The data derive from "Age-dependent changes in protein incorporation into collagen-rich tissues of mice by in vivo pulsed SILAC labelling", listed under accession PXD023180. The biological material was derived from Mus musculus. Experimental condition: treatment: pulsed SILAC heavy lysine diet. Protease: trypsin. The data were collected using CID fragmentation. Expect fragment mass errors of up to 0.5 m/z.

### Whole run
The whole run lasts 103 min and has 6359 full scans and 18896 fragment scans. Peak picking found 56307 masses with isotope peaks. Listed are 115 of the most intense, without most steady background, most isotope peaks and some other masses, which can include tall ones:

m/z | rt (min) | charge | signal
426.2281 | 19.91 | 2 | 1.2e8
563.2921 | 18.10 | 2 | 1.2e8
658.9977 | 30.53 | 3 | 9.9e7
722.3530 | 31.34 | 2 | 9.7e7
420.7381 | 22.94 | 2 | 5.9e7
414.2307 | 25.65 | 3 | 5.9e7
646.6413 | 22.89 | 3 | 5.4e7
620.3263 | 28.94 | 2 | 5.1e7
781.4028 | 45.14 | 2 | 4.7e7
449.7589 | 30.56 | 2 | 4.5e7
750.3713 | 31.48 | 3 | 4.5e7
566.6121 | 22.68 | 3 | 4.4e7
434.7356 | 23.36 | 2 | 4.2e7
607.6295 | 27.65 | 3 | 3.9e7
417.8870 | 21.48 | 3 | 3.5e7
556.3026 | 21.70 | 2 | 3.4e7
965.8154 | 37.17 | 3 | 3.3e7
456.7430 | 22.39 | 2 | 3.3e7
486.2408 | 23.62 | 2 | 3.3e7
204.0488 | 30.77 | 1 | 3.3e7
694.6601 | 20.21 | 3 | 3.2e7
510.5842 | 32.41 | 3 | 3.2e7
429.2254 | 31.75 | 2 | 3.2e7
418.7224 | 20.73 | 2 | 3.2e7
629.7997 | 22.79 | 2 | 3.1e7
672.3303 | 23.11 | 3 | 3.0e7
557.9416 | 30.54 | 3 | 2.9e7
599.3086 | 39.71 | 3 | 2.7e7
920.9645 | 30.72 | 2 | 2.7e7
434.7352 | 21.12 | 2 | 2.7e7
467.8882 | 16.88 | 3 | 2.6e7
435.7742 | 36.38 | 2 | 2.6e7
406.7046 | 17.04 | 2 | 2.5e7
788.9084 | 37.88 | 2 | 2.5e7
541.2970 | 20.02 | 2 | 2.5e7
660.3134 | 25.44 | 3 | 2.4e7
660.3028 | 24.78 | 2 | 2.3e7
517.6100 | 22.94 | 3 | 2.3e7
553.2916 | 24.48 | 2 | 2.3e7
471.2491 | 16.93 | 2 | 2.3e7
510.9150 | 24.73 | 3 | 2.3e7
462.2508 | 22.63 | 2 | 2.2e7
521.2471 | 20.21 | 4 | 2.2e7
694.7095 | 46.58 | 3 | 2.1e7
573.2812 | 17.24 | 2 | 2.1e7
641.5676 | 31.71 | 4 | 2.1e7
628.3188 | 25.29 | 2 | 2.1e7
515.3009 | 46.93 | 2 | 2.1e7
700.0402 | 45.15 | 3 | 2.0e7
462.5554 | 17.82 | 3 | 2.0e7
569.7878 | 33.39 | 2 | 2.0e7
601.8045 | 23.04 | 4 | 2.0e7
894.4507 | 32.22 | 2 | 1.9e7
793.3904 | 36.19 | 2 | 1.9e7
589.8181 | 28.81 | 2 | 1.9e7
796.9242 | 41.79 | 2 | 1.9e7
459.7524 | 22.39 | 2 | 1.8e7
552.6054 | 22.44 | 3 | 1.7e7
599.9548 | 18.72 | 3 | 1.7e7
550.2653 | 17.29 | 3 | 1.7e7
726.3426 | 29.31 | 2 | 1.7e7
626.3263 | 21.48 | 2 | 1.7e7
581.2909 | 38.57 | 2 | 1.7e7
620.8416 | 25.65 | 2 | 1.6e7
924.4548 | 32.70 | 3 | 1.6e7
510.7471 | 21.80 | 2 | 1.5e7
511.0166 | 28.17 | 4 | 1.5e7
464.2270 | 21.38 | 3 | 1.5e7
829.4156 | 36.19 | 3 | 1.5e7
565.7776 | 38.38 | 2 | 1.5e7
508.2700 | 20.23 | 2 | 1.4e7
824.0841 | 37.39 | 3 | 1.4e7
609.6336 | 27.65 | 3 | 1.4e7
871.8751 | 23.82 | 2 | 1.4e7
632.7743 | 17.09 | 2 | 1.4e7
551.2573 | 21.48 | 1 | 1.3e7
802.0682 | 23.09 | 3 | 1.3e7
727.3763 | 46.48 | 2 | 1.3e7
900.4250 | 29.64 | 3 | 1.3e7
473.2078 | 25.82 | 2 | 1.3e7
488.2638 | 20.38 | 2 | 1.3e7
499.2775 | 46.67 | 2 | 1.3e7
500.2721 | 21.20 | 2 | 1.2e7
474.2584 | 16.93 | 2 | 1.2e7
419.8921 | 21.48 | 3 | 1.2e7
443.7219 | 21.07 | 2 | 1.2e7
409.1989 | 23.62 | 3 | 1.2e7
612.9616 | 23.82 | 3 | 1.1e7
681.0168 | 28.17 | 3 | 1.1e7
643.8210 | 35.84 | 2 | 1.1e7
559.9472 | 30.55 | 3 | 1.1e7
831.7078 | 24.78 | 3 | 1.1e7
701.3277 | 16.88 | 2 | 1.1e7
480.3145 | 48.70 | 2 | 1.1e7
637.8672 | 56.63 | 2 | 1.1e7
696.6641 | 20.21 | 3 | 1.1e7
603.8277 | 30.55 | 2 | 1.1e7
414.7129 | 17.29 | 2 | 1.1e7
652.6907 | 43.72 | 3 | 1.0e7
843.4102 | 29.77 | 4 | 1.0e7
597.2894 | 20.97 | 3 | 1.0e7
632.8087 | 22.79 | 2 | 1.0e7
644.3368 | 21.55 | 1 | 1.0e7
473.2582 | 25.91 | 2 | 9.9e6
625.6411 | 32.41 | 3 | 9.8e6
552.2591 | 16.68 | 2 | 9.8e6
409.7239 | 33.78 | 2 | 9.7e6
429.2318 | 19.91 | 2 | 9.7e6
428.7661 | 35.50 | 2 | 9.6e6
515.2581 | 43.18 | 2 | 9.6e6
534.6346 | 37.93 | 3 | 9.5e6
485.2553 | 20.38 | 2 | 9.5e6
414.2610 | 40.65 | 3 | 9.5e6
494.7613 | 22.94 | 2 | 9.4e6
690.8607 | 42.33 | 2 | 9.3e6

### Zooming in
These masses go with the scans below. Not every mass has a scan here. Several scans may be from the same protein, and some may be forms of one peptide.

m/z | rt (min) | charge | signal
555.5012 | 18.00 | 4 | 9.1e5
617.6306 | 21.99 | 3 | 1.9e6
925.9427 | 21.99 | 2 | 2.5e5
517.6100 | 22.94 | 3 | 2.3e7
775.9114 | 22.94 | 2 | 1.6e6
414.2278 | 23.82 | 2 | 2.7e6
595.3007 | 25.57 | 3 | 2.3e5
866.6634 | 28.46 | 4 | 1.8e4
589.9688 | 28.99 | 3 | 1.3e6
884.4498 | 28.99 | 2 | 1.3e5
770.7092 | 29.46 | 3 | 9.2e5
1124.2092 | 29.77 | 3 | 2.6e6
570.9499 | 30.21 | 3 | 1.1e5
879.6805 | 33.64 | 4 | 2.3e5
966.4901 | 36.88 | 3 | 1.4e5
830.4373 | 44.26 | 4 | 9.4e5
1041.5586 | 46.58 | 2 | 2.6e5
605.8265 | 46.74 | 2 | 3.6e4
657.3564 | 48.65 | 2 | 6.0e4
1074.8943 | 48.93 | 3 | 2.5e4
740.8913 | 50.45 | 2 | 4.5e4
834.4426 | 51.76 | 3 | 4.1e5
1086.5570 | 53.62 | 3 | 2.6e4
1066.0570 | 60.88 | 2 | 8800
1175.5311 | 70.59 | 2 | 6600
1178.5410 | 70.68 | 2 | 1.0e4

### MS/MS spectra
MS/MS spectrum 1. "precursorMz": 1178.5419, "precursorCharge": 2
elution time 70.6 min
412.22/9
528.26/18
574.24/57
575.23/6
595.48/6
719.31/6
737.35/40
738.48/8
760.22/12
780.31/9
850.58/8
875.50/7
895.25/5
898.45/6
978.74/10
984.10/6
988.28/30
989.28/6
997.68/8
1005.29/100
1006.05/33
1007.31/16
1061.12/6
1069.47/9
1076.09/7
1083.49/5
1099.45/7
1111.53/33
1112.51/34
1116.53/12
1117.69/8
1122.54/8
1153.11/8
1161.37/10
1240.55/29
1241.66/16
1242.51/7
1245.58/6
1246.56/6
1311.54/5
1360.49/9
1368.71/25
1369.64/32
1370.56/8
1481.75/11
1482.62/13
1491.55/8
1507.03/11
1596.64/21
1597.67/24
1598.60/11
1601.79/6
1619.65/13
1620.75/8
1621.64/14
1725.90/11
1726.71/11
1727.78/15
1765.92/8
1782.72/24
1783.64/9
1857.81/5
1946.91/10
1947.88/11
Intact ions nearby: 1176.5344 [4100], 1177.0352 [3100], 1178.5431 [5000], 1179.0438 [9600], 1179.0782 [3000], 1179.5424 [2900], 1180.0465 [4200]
Call: AFEPWEDIQENFLYYEEK(+6.02) (0.99)
Ions assigned:
ion	m/z
y4	574.24
y4 13C	575.23
y5-18	719.31
y5	737.35
y5 13C	738.48
b6	760.22
y6	850.58
b7	875.50
b8	988.28
b8 13C	989.28
y7	997.68
y15^2	1005.29
y16^2	1069.47
b9-17	1099.45
y8	1111.53
b9	1116.53
b9 13C	1117.69
y9	1240.55
y9 13C	1241.66
b10	1245.58
b10 13C	1246.56
y10	1368.71
y11	1481.75
y12	1596.64
y12 13C	1597.67
b13-18	1601.79
b13	1619.65
b13 13C	1620.75
y13	1725.90
y13 13C	1726.71
b14	1782.72
b14 13C	1783.64

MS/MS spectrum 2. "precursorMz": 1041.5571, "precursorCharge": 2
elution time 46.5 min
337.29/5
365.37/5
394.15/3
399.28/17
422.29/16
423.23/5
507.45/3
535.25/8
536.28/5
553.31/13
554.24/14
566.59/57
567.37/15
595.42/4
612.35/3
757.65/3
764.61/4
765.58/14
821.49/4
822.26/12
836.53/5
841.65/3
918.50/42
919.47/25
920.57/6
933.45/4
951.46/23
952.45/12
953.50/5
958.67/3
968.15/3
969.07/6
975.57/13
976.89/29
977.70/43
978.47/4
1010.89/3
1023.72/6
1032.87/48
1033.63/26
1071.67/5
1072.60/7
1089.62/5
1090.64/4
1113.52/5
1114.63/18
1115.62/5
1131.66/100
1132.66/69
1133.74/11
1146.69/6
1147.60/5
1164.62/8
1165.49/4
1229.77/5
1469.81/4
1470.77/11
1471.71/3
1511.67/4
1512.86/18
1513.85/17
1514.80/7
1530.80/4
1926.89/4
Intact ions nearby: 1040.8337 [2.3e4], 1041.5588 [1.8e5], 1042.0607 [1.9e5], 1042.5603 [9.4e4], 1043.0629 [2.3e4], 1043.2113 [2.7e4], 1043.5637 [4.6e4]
Call: EGPVGLP(+15.99)GIDGRPGPIGPAGPR (0.40); alternatively something else (0.60)
Ions assigned:
ion	m/z
b5-18	422.29
b6-18	535.25
b6	553.31
y6	554.24
y12^2	566.59
y8	764.61
y16^2	765.58
y9	821.49
y17^2	822.26
b9	836.53
y10	918.50
y10 13C	919.47
b10-18	933.45
b10	951.46
b10 13C	952.45
y21-18^2	968.15
y21^2	976.89
parent-18^2	1032.87
y12-17	1114.63
y12-17 13C	1115.62
y12	1131.66
y12 13C	1132.66
b12-18	1146.69
b12	1164.62
b12 13C	1165.49
y13-17	1229.77
y16-17	1512.86
y16-17 13C	1513.85

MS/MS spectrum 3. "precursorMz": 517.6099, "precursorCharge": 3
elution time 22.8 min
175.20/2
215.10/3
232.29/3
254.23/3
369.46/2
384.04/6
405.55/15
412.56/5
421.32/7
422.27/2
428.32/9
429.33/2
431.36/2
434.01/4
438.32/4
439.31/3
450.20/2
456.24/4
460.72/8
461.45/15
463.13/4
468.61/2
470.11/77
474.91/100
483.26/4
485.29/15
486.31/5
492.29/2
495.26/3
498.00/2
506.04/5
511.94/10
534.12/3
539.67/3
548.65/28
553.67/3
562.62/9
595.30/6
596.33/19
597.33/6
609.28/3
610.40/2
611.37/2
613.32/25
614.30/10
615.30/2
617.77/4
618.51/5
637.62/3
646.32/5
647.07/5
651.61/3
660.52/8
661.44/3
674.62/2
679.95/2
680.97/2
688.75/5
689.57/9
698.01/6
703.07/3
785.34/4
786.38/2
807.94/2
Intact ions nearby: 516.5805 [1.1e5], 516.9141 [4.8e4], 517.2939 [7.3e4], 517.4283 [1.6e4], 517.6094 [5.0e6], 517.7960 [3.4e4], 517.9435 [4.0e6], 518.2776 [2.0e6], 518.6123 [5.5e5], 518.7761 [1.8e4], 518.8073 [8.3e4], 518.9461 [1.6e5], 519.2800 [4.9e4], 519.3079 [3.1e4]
Call: EGIRGPRGDQGPVGR (0.99)
Ions assigned:
ion	m/z
y1	175.20
y2	232.29
y4	428.32
y4 13C	429.33
b4	456.24
b9-18^2	460.72
b9^2	470.11
y14^3	474.91
y5	485.29
y5 13C	486.31
parent-18^3	511.94
y11^2	548.65
b11^2	562.62
y6-17	596.33
y6-17 13C	597.33
y6	613.32
y6 13C	614.30
y8	785.34
y8 13C	786.38

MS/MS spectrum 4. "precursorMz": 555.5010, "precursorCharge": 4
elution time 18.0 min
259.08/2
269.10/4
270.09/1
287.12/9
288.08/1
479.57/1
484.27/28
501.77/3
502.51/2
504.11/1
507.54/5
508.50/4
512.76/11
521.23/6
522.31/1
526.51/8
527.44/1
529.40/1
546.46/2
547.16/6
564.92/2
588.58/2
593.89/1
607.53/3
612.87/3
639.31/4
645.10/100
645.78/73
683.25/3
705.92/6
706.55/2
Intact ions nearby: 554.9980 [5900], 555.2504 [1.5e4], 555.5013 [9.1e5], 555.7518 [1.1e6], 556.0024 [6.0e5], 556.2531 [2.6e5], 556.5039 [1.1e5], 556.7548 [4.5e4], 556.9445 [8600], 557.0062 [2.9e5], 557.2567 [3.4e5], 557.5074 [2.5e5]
Call: no reliable match

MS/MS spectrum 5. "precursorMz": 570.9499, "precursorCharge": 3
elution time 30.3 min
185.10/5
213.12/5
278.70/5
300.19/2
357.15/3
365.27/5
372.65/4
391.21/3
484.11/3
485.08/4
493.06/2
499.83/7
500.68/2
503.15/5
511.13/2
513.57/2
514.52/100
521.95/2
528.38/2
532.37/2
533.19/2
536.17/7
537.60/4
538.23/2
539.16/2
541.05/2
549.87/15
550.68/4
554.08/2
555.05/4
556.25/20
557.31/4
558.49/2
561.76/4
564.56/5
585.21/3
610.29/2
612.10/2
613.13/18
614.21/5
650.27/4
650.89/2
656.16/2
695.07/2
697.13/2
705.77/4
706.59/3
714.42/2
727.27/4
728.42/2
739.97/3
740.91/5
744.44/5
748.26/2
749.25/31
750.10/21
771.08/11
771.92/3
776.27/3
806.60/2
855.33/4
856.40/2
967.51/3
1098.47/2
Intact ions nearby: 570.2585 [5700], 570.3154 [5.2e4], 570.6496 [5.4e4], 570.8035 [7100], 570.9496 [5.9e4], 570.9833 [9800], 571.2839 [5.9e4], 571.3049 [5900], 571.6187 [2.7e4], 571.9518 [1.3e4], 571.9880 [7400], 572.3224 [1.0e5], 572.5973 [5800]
Call: GLP(+15.99)GADGRAGVMGPP(+15.99)GNR (0.35); alternatively something else (0.65)
Ions assigned:
ion	m/z
y16^3	514.52
y5-18	538.23
b12^2	549.87
y5	556.25
y5 13C	557.31
y6	613.13
y6 13C	614.21
y13^2	650.27
y15^2	714.42
y7-17	727.27
y7-17 13C	728.42
y7	744.44
y16^2	771.08
b11	967.51
b12	1098.47

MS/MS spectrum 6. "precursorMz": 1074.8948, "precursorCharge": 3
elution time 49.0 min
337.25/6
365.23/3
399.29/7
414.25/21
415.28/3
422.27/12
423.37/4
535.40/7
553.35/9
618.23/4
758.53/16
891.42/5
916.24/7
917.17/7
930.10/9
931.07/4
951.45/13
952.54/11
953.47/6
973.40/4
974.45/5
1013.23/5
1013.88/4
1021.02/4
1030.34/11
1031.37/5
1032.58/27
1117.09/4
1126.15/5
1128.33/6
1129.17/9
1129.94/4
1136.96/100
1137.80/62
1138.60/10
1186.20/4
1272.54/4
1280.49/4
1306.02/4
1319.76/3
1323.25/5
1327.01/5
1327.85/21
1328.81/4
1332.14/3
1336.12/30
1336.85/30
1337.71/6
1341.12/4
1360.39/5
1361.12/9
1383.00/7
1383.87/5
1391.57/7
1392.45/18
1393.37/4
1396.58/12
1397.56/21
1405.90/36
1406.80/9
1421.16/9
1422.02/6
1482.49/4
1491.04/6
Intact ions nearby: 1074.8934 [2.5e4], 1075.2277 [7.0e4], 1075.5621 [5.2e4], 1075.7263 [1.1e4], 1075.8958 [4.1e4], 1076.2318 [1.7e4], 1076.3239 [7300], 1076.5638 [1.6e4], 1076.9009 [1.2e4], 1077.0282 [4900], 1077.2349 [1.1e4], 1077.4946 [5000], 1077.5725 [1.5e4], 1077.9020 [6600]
Call: EGPVGLP(+15.99)GIDGRPGPIGPAGPRGEAGNIGFP(+15.99)GPK (0.35); alternatively something else (0.65)
Ions assigned:
ion	m/z
b4-18	365.23
y4	414.25
y4 13C	415.28
b5-18	422.27
b6	553.35
y6	618.23
y24^3	758.53
b10	951.45
y10	973.40
y22^2	1030.34
b22^2	1032.58
y24^2	1136.96
y28^2	1336.12
y29^2	1392.45
b30-18^2 or b30-17^2	1396.58
y30^2	1421.16

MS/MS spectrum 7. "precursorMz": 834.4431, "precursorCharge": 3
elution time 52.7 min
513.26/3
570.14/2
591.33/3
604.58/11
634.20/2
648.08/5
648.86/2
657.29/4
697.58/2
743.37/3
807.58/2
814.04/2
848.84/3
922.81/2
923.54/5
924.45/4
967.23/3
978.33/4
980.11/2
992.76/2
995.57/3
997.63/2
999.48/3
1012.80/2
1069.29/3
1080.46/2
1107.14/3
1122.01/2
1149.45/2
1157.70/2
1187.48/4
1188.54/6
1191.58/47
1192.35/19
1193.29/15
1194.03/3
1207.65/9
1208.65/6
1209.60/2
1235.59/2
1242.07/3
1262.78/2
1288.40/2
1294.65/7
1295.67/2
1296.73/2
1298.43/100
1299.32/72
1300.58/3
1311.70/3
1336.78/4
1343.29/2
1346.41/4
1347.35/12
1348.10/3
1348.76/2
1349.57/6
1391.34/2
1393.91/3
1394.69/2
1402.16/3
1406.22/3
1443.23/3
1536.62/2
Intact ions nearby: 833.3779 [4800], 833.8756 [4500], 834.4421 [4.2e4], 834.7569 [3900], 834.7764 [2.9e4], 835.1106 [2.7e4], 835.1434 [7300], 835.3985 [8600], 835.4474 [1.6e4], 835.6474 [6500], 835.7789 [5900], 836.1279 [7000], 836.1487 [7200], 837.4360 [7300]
Call: GERGLP(+15.99)GIAGALGEP(+15.99)GPLGISGPP(+15.99)GAR (0.35); alternatively something else (0.65)
Ions assigned:
ion	m/z
y13^2	604.58
y7	657.29
y13	1207.65
y13 13C	1208.65
b14	1294.65
b14 13C	1295.67
y14	1336.78

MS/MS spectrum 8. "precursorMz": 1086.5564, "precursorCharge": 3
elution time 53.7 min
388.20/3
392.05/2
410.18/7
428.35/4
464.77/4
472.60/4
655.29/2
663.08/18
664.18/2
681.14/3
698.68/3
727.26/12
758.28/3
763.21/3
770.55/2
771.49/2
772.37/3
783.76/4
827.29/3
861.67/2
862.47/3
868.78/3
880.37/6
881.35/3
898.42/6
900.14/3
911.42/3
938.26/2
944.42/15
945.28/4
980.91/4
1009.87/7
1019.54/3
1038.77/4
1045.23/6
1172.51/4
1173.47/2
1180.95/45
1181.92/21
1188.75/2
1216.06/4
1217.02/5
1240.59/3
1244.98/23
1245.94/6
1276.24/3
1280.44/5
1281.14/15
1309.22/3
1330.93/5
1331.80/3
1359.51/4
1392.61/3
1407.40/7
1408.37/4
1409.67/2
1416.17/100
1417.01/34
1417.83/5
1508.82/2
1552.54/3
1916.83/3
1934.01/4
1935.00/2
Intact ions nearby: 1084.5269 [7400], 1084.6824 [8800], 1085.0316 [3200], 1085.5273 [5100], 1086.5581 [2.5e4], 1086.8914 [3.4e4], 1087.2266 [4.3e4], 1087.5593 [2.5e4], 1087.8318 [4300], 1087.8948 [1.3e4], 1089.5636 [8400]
Call: GPSGEP(+15.99)GTAGAP(+15.99)GTAGPQGLLGAP(+15.99)GILGLPGSRGER (0.60); alternatively GPSGEP(+15.99)GTAGAP(+15.99)GTAGPQGLLGAPGILGLP(+15.99)GSRGER (0.15); alternatively something else (0.25)
Ions assigned for the leading candidate:
ion	m/z
b5-18	410.18
b5	428.35
y9^2	464.77
y13^2	663.08
y14^2	698.68
y15^2	727.26
y7	758.28
b9	770.55
b10	827.29
y18^2	868.78
b11-18	880.37
b11-18 13C	881.35
b11	898.42
y31^3	944.42
y21^2	1009.87
y22^2	1045.23
y25^2	1180.95
b15	1240.59
y27^2	1244.98
y28^2	1280.44
y29^2	1330.93
y30^2	1359.51
y31^2	1416.17
y33^2	1508.82
y34^2	1552.54
b23	1934.01
b23 13C	1935.00

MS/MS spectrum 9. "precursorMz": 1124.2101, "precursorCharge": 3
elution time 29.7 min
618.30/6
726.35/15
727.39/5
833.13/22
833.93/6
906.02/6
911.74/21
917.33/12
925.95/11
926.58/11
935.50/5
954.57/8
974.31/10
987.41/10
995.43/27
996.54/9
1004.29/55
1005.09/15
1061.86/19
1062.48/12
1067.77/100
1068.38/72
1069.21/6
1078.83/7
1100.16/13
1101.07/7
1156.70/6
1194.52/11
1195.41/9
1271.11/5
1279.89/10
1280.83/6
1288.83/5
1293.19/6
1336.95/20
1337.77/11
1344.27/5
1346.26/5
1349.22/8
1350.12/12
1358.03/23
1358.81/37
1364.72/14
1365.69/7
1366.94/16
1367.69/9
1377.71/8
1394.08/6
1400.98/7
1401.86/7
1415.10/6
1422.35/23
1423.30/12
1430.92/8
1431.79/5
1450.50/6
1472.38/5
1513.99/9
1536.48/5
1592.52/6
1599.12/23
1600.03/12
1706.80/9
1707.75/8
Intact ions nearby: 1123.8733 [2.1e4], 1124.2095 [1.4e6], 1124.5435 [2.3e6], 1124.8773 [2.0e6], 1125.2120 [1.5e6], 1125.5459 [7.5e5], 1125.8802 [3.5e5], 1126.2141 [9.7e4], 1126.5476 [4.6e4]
Call: GIP(+15.99)GAVGAP(+15.99)GPAGASGDRGEAGAAGPSGPAGPRGSP(+15.99)GER (0.35); alternatively something else (0.65)
Ions assigned:
ion	m/z
y6	618.30
y19^2	833.13
y31^3	911.74
y21^2	925.95
y34^3	987.41
y22^2	1004.29
y23^2 or y37-18^3	1061.86
y37^3	1067.77
b17	1364.72
b17 13C	1365.69
y31^2	1366.94
y33^2	1430.92
b38^2	1599.12
b20	1706.80
b20 13C	1707.75

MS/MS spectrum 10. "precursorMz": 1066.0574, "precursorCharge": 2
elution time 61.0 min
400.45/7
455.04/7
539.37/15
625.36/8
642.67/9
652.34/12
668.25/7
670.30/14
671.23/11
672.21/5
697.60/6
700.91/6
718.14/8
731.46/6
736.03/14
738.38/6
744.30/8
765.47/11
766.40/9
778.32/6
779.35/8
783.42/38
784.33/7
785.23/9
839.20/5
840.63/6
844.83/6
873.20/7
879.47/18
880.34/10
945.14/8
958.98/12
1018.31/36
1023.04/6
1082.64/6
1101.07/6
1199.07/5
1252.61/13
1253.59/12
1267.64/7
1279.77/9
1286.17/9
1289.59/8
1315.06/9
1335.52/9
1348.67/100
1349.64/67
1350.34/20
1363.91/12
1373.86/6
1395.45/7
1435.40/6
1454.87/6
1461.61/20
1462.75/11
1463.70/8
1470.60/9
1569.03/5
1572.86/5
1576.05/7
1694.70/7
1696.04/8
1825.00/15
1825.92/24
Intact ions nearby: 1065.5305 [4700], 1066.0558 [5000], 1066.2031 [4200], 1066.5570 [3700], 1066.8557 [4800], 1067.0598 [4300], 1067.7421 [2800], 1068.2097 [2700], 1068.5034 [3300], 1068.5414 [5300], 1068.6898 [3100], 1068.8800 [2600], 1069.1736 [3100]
Call: SGLGELILPENEPGSSIMPGK(+6.02) (0.90)
Ions assigned:
ion	m/z
b6-18	539.37
b7-18	652.34
b7	670.30
y14^2	731.46
b8-18	765.47
b8	783.42
b8 13C	784.33
y9	879.47
y9 13C	880.34
b12	1252.61
b12 13C	1253.59
y13	1348.67
y14	1461.61
y14 13C	1462.75
b18	1825.00

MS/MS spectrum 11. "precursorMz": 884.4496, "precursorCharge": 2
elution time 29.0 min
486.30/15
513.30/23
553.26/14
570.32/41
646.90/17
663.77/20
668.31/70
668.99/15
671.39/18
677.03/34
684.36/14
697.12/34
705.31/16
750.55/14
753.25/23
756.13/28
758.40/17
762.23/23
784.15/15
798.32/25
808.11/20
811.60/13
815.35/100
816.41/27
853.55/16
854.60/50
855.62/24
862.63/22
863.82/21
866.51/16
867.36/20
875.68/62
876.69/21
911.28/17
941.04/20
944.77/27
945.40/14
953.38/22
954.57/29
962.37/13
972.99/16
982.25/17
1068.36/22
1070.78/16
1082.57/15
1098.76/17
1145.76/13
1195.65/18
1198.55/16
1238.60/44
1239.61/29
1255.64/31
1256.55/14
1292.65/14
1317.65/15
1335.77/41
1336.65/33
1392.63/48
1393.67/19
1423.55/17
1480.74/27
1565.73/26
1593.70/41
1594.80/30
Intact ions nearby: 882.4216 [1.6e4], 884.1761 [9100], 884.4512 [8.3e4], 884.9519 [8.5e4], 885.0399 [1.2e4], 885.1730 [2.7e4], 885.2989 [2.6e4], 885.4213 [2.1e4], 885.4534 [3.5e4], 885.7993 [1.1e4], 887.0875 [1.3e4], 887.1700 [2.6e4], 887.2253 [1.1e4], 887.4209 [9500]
Call: AGVM(+15.99)GPPGNRGSTGPAGIR (0.99)
Ions assigned:
ion	m/z
y10^2	486.30
y5	513.30
y6-17	553.26
y6	570.32
y14^2	668.99
y7	671.39
b15^2	677.03
y8	758.40
y9	815.35
y9 13C	816.41
parent-18^2	875.68
b10	953.38
b13	1198.55
y13	1239.61
b14	1255.64
b14 13C	1256.55
y14	1336.65
y15	1393.67
b16	1423.55
b17	1480.74
a18	1565.73
b18	1593.70
b18 13C	1594.80

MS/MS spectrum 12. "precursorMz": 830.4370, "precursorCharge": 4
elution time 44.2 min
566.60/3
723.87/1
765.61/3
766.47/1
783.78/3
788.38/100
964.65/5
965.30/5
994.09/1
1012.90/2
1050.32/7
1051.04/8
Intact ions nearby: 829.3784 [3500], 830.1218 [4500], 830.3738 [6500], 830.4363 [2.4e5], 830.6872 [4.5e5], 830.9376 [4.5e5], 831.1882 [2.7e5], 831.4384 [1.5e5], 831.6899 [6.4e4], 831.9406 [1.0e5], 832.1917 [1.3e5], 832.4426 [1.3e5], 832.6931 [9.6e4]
Call: unknown

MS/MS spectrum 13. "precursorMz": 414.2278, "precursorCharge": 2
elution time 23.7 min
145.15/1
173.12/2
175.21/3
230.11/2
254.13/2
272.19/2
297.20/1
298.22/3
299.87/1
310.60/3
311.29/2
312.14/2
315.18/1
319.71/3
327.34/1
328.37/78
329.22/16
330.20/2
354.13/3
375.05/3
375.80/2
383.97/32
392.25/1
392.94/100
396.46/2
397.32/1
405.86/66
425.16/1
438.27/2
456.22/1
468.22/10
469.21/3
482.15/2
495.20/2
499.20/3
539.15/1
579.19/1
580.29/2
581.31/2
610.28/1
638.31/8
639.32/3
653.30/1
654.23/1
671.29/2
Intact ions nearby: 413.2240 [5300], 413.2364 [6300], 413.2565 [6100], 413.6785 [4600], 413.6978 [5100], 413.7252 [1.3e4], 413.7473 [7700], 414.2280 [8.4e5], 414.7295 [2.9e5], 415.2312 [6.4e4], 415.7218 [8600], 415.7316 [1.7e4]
Call: (+43.01)-EGIRGPR (0.90)
Ions assigned:
ion	m/z
b1	173.12
y1	175.21
b2	230.11
y2	272.19
y6^2	328.37
y3	329.22
y4-17	468.22
y4-17 13C	469.21
b4	499.20
y6-17	638.31
y6-17 13C	639.32

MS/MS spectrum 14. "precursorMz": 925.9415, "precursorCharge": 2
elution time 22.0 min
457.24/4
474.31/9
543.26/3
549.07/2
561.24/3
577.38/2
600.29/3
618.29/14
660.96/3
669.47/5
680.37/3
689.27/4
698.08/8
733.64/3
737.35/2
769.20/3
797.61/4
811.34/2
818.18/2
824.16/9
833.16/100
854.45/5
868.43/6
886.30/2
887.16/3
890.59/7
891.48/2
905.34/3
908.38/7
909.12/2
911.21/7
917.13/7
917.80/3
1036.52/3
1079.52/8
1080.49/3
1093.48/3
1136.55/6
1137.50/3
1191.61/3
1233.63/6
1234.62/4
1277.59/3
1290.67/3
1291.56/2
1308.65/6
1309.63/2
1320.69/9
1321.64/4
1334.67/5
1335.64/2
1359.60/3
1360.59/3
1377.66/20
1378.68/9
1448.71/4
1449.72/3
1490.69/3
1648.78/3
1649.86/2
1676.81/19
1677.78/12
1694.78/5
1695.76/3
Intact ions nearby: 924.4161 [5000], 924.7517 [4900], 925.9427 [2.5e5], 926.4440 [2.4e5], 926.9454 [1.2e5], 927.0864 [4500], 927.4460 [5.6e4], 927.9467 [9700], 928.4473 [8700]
Call: GEAGAAGPSGPAGPRGSP(+15.99)GER (0.90)
Ions assigned:
ion	m/z
y4	474.31
y5-18	543.26
y5	561.24
y12^2	577.38
y6-18	600.29
y6	618.29
y14^2	669.47
b9-18	680.37
y15^2	698.08
b10-18	737.35
y19-18^2	824.16
y19^2	833.16
y8-17	854.45
b12-18	905.34
parent-18^2	917.13
y11-17	1079.52
y11-17 13C	1080.49
y12-17	1136.55
y12-17 13C	1137.50
b15	1233.63
b15 13C	1234.62
b16	1290.67
b16 13C	1291.56
y14-17	1320.69
y14-17 13C	1321.64
b17-18	1359.60
b17	1377.66
b17 13C	1378.68
y16-17	1448.71
y16-17 13C	1449.72
b18	1490.69
a20	1648.78
b20	1676.81
b20 13C	1677.78

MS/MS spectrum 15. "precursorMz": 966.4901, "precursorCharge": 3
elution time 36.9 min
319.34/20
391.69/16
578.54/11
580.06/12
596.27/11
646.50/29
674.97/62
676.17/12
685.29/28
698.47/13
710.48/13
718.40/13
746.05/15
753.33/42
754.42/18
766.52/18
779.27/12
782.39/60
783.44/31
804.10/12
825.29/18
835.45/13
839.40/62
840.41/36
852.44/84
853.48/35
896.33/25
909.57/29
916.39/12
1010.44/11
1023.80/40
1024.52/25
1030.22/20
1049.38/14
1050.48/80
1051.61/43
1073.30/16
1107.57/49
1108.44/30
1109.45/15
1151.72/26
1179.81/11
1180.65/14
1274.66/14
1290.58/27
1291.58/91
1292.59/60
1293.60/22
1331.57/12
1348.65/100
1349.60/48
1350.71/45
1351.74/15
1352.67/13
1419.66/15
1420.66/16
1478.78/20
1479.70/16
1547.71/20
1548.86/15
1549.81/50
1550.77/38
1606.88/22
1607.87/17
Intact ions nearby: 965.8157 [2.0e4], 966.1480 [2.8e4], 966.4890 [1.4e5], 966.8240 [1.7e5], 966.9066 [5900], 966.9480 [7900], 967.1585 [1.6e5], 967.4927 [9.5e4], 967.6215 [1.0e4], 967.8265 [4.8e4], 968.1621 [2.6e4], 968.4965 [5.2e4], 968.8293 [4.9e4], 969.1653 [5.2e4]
Call: GPKGENGIVGPTGSVGAAGPSGPNGPP(+15.99)GPVGSR (0.65); alternatively something else (0.35)
Ions assigned:
ion	m/z
y8^2	391.69
y14^2	646.50
y15^2	674.97
y7	685.29
y16^2	710.48
y17^2	746.05
b8	753.33
b8 13C	754.42
b18-18^2	766.52
y8	782.39
y8 13C	783.44
b19^2	804.10
b9-17	835.45
y9	839.40
y9 13C	840.41
b9 or b20^2	852.44
y21^2 or b21^2	896.33
y24^2	1023.80
b24^2	1030.22
y11	1050.48
y11 13C	1051.61
y25^2	1073.30
y12 or b12	1107.57
y14-17	1274.66
b30^2	1290.58
y14	1291.58
y14 13C	1292.59
y15-17	1331.57
y15	1348.65
y15 13C	1349.60
y16	1419.66
y32^2	1420.66
b17	1478.78
b17 13C	1479.70
y18	1547.71
y18 13C	1548.86
b18	1549.81
b18 13C	1550.77
b19	1606.88
b19 13C	1607.87

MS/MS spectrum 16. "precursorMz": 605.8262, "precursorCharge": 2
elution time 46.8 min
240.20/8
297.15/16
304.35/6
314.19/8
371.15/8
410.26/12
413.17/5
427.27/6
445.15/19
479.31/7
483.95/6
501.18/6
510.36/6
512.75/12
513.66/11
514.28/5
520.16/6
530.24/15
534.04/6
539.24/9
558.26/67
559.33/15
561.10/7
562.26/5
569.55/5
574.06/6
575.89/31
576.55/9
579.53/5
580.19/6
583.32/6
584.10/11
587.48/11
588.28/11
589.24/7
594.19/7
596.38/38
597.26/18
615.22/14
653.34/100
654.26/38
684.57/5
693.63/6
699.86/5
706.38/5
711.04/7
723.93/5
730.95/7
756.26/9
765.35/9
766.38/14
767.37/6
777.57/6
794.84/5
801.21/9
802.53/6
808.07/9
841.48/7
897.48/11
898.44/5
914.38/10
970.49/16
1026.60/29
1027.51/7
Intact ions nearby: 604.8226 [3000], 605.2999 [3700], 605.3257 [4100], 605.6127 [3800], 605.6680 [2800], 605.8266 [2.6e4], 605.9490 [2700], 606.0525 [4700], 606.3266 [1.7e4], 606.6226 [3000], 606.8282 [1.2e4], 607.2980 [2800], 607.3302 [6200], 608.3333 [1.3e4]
Call: AIEMLGGELGSK(+6.02) (0.99)
Ions assigned:
ion	m/z
y2	240.20
y3	297.15
b3	314.19
y4	410.26
b4-18	427.27
b4	445.15
a5	530.24
y5	539.24
b5	558.26
b5 13C	559.33
y6	596.38
b6	615.22
y7	653.34
y7 13C	654.26
y8	766.38
y8 13C	767.37
b8	801.21
y9	897.48
y9 13C	898.44
b9	914.38
y10	1026.60
y10 13C	1027.51

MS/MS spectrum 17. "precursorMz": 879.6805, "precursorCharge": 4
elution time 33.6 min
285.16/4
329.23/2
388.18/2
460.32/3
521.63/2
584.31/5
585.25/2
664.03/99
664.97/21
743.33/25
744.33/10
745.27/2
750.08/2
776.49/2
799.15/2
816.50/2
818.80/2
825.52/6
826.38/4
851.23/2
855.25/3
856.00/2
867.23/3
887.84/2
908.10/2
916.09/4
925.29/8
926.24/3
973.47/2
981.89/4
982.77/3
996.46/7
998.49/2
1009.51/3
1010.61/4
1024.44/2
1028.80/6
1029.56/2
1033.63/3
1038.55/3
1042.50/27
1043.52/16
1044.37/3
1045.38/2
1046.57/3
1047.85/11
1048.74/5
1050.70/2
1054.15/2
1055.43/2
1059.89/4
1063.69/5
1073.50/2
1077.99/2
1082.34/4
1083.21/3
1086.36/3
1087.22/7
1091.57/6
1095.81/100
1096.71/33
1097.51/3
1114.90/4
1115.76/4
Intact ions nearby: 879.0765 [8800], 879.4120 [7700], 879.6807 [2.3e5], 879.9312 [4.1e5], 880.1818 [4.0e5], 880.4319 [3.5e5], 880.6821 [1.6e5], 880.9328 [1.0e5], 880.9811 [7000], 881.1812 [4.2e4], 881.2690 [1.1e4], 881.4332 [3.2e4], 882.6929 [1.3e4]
Call: AGVMGPP(+15.99)GNRGSTGPAGIRGPNGDAGRP(+15.99)GEP(+15.99)GLMGPR (0.30); alternatively something else (0.70)
Ions assigned:
ion	m/z
y3	329.23
y4	460.32
y13^2	664.03
y7	743.33
y7 13C	744.33
b11	1010.61
y10	1042.50
y10 13C	1043.52
b24^2	1095.81

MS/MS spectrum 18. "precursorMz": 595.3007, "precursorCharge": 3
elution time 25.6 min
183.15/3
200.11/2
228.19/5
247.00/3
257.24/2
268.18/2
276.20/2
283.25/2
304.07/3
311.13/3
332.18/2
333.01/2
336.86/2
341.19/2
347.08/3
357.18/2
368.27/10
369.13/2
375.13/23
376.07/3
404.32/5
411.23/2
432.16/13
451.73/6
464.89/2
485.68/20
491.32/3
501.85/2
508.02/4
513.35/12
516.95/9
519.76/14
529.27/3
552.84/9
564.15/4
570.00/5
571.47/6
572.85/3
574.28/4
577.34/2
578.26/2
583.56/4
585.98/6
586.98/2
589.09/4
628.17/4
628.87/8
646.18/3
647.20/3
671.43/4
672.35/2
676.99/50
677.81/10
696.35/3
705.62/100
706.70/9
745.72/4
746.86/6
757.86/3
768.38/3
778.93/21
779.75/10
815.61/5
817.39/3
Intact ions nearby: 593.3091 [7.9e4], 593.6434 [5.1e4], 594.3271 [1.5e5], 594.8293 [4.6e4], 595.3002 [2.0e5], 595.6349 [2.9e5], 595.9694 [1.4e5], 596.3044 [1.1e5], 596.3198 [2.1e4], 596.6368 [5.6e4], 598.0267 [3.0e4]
Call: AGVM(+15.99)GPP(+15.99)GNRGSTGPAGIR (0.40); alternatively something else (0.60)
Ions assigned:
ion	m/z
a3	200.11
b3	228.19
b4	375.13
b4 13C	376.07
b5	432.16
b10^2	485.68
y5	513.35
y16^3	519.76
b6	529.27
y17^3	552.84
y7	671.43
y7 13C	672.35
y14^2	676.99
y15^2	705.62
y16^2	778.93

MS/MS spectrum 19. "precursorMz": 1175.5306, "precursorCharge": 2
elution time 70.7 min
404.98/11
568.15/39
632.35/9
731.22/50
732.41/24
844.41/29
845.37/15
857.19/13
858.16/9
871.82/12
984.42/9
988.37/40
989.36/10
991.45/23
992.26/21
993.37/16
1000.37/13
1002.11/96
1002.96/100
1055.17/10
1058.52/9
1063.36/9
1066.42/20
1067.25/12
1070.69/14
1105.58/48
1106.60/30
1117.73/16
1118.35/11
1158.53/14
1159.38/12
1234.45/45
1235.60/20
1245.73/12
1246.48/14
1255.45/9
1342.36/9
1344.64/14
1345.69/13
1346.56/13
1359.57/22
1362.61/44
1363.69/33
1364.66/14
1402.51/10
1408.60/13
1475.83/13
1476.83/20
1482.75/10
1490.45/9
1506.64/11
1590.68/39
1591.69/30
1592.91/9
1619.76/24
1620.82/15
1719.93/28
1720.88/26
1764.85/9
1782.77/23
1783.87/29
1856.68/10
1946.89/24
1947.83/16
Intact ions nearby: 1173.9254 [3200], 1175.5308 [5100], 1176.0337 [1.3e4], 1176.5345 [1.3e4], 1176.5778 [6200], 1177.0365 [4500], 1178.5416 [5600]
Relative to scan 1, the neutral mass is about 6.02 Da lighter. The peaks in common include that scan's b8, b13 and b14. Shifted by that mass: scan 1's y4 to 568.15, y5 to 731.22, y6 to 844.41, y7 to 991.45, y8 to 1105.58.
Call: AFEPWEDIQENFLYYEEK (0.99)
Ions assigned:
ion	m/z
y4	568.15
y5	731.22
y5 13C	732.41
y6	844.41
y6 13C	845.37
b8	988.37
b8 13C	989.36
y7	991.45
y15^2	1002.11
y16^2	1066.42
y8	1105.58
y8 13C	1106.60
y9	1234.45
y9 13C	1235.60
y10-18	1344.64
y10-18 13C	1345.69
b11	1359.57
y10	1362.61
y10 13C	1363.69
y11	1475.83
b12	1506.64
y12	1590.68
y12 13C	1591.69
b13	1619.76
b13 13C	1620.82
b14-18	1764.85
b14	1782.77
b14 13C	1783.87

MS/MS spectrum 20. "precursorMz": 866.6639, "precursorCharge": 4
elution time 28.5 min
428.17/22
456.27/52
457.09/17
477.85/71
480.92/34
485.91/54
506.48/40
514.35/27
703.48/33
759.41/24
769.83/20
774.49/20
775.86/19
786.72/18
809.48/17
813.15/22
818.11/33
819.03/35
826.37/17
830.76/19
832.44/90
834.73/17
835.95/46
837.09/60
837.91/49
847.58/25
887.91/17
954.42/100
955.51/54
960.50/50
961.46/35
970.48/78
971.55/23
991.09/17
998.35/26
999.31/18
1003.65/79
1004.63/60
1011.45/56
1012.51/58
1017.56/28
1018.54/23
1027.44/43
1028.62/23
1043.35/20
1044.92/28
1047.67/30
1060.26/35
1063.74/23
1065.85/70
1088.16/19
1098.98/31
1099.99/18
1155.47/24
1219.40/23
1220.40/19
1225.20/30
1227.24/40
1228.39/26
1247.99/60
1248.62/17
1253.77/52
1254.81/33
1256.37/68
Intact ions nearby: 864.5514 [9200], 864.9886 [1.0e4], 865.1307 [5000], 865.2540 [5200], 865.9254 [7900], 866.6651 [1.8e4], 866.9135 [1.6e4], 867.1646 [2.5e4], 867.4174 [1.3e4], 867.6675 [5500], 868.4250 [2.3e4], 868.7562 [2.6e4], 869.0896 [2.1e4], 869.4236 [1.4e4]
Call: unknown

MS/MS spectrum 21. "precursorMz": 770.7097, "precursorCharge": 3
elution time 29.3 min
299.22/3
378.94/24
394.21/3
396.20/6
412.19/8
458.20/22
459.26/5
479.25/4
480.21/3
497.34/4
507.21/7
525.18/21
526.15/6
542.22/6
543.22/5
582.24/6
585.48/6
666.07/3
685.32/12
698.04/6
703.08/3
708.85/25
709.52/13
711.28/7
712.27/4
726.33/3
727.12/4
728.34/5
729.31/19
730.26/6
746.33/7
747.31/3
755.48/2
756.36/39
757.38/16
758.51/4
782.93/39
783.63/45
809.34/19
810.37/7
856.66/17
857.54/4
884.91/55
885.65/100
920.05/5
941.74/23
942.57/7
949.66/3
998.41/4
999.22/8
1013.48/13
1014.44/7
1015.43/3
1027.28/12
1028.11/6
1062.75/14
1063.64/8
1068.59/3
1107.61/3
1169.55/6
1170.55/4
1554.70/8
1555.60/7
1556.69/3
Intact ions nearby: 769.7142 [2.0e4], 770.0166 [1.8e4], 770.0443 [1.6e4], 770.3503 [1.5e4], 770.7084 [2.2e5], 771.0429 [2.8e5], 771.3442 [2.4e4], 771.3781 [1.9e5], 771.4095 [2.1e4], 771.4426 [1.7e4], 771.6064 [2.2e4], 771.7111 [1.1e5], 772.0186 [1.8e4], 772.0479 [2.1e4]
Call: GEAGNIGFP(+15.99)GPKGPSGDP(+15.99)GKPGER (0.70); alternatively something else (0.30)
Ions assigned:
ion	m/z
y7^2	378.94
b5-17	412.19
y4	458.20
y4 13C	459.26
b6-17	525.18
b6-17 13C	526.15
b6	542.22
b7-17	582.24
y12^2	585.48
y21^3	685.32
y14^2	698.04
y22^3	708.85
b16-18^2	711.28
y15^2	726.33
b8-18	728.34
b8-17	729.31
b8-17 13C	730.26
b8	746.33
b8 13C	747.31
y7	756.36
y7 13C	757.38
y16^2	782.93
y17^2	856.66
y18^2	884.91
y19^2	941.74
b11	1013.48
b11 13C	1014.44
y21^2	1027.28
y22^2	1062.75
b23^2	1068.59
y12	1169.55
y12 13C	1170.55
b17	1554.70
b17 13C	1555.60

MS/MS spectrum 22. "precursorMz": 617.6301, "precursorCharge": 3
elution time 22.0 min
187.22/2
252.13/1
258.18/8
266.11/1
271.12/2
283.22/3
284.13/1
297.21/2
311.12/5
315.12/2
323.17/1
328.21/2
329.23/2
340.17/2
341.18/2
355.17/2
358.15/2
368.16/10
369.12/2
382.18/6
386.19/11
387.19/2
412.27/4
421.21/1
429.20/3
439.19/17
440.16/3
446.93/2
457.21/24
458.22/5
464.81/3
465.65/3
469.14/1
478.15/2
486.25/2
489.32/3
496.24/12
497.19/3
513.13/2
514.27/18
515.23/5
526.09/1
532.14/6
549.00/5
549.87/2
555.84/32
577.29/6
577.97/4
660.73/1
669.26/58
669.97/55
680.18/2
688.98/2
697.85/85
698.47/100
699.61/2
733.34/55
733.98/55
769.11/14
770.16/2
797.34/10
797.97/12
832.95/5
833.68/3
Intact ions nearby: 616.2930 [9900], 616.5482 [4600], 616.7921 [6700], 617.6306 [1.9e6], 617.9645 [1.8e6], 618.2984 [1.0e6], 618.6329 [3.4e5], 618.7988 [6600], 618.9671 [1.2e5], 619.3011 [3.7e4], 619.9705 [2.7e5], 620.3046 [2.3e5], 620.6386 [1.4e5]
Call: GEAGAAGPSGPAGPRGSP(+15.99)GER (0.35); alternatively GEAGAAGPSGPAGP(+15.99)RGSPGER (0.15); alternatively something else (0.50)
Ions assigned for the leading candidate:
ion	m/z
b3	258.18
b4	315.12
a5	358.15
b5-18	368.16
b5-18 13C	369.12
b5	386.19
b5 13C	387.19
a6	429.20
b6-18	439.19
b6-18 13C	440.16
b6	457.21
b6 13C	458.22
y9^2	464.81
a7	486.25
b7-18	496.24
b7-18 13C	497.19
b7	514.27
b7 13C	515.23
y11^2	549.00
y19^3	555.84
y12^2	577.29
y14^2	669.26
y15^2	697.85
y16^2	733.34
y17^2	769.11
y18^2	797.34
y19^2	832.95

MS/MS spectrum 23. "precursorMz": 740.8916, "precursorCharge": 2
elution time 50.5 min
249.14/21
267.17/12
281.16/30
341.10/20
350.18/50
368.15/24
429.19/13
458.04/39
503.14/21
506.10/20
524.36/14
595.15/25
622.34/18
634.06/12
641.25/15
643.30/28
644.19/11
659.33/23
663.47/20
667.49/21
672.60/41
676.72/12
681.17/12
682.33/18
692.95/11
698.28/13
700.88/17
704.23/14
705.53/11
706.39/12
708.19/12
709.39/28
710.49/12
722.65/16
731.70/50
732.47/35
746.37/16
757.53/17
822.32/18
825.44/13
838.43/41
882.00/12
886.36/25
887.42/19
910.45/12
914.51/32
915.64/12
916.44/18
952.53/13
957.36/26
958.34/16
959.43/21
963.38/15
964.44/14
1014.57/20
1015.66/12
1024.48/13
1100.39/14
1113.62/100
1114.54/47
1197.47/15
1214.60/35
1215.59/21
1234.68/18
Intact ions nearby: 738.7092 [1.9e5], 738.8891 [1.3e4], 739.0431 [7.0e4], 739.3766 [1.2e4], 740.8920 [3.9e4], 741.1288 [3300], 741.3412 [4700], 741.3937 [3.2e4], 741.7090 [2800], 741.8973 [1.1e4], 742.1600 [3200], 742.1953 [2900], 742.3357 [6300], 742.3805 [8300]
Call: VFK(+6.02)VYNEAGVTFT (0.99)
Ions assigned:
ion	m/z
y2-18	249.14
y2	267.17
y3	368.15
y5-18	506.10
y5	524.36
y6	595.15
b5	643.30
b5 13C	644.19
parent-18^2	731.70
b6	757.53
y8	838.43
b7	886.36
b8	957.36
b8 13C	958.34
b9	1014.57
b9 13C	1015.66
y10	1100.39
b10	1113.62
b10 13C	1114.54
b11-17	1197.47
b11	1214.60
b11 13C	1215.59
y11	1234.68

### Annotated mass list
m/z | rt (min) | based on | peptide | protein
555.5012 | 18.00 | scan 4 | not assigned | -
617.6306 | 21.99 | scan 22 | GEAGAAGPSGPAGPRGSP(+15.99)GER (only a guess) | Col1a2, if the peptide is right
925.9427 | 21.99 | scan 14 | GEAGAAGPSGPAGPRGSP(+15.99)GER | Col1a2
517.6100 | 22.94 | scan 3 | EGIRGPRGDQGPVGR | Col1a2
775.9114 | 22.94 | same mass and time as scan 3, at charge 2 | EGIRGPRGDQGPVGR | Col1a2
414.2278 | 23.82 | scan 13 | (+43.01)-EGIRGPR | Col1a2
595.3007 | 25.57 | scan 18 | AGVM(+15.99)GPP(+15.99)GNRGSTGPAGIR (only a guess) | Col1a2, if the peptide is right
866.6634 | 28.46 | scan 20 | not assigned | -
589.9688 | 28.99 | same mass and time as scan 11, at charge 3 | AGVM(+15.99)GPPGNRGSTGPAGIR | Col1a2
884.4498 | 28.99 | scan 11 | AGVM(+15.99)GPPGNRGSTGPAGIR | Col1a2
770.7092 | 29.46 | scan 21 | GEAGNIGFP(+15.99)GPKGPSGDP(+15.99)GKPGER (uncertain) | Col1a2, if the peptide is right
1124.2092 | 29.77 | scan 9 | GIP(+15.99)GAVGAP(+15.99)GPAGASGDRGEAGAAGPSGPAGPRGSP(+15.99)GER (only a guess) | Col1a2, if the peptide is right
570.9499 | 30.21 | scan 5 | GLP(+15.99)GADGRAGVMGPP(+15.99)GNR (only a guess) | Col1a2, if the peptide is right
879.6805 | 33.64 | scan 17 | AGVMGPP(+15.99)GNRGSTGPAGIRGPNGDAGRP(+15.99)GEP(+15.99)GLMGPR (only a guess) | Col1a2, if the peptide is right
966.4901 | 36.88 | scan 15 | GPKGENGIVGPTGSVGAAGPSGPNGPP(+15.99)GPVGSR (uncertain) | Col1a2, if the peptide is right
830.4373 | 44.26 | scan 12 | not assigned | -
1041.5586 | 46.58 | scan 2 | EGPVGLP(+15.99)GIDGRPGPIGPAGPR (only a guess) | Col1a2, if the peptide is right
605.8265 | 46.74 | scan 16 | AIEMLGGELGSK(+6.02) | Fh
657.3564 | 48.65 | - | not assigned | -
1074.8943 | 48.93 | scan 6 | EGPVGLP(+15.99)GIDGRPGPIGPAGPRGEAGNIGFP(+15.99)GPK (only a guess) | Col1a2, if the peptide is right
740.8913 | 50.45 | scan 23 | VFK(+6.02)VYNEAGVTFT | Glud1
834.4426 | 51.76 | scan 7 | GERGLP(+15.99)GIAGALGEP(+15.99)GPLGISGPP(+15.99)GAR (only a guess) | Col1a2, if the peptide is right
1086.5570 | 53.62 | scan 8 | GPSGEP(+15.99)GTAGAP(+15.99)GTAGPQGLLGAP(+15.99)GILGLPGSRGER (uncertain) | Col1a2, if the peptide is right
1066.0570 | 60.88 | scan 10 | SGLGELILPENEPGSSIMPGK(+6.02) | Fh
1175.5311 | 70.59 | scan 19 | AFEPWEDIQENFLYYEEK | Apobec2
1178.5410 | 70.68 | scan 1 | AFEPWEDIQENFLYYEEK(+6.02) | Apobec2

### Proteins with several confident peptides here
- Scans 3, 11, 13 and 14: 4 peptides of Collagen alpha-2(I) chain (Col1a2, Q01149). These scans cover residues 420-438, 700-720 and 822-836 of its 1372 residues. Scans 2, 5, 6, 7, 8, 9, 15, 17, 18, 21 and 22 may belong here too.
- Scans 10 and 16: 2 peptides of Fumarate hydratase, mitochondrial (Fh, P97807). These scans cover residues 158-169 and 348-368 of its 507 residues.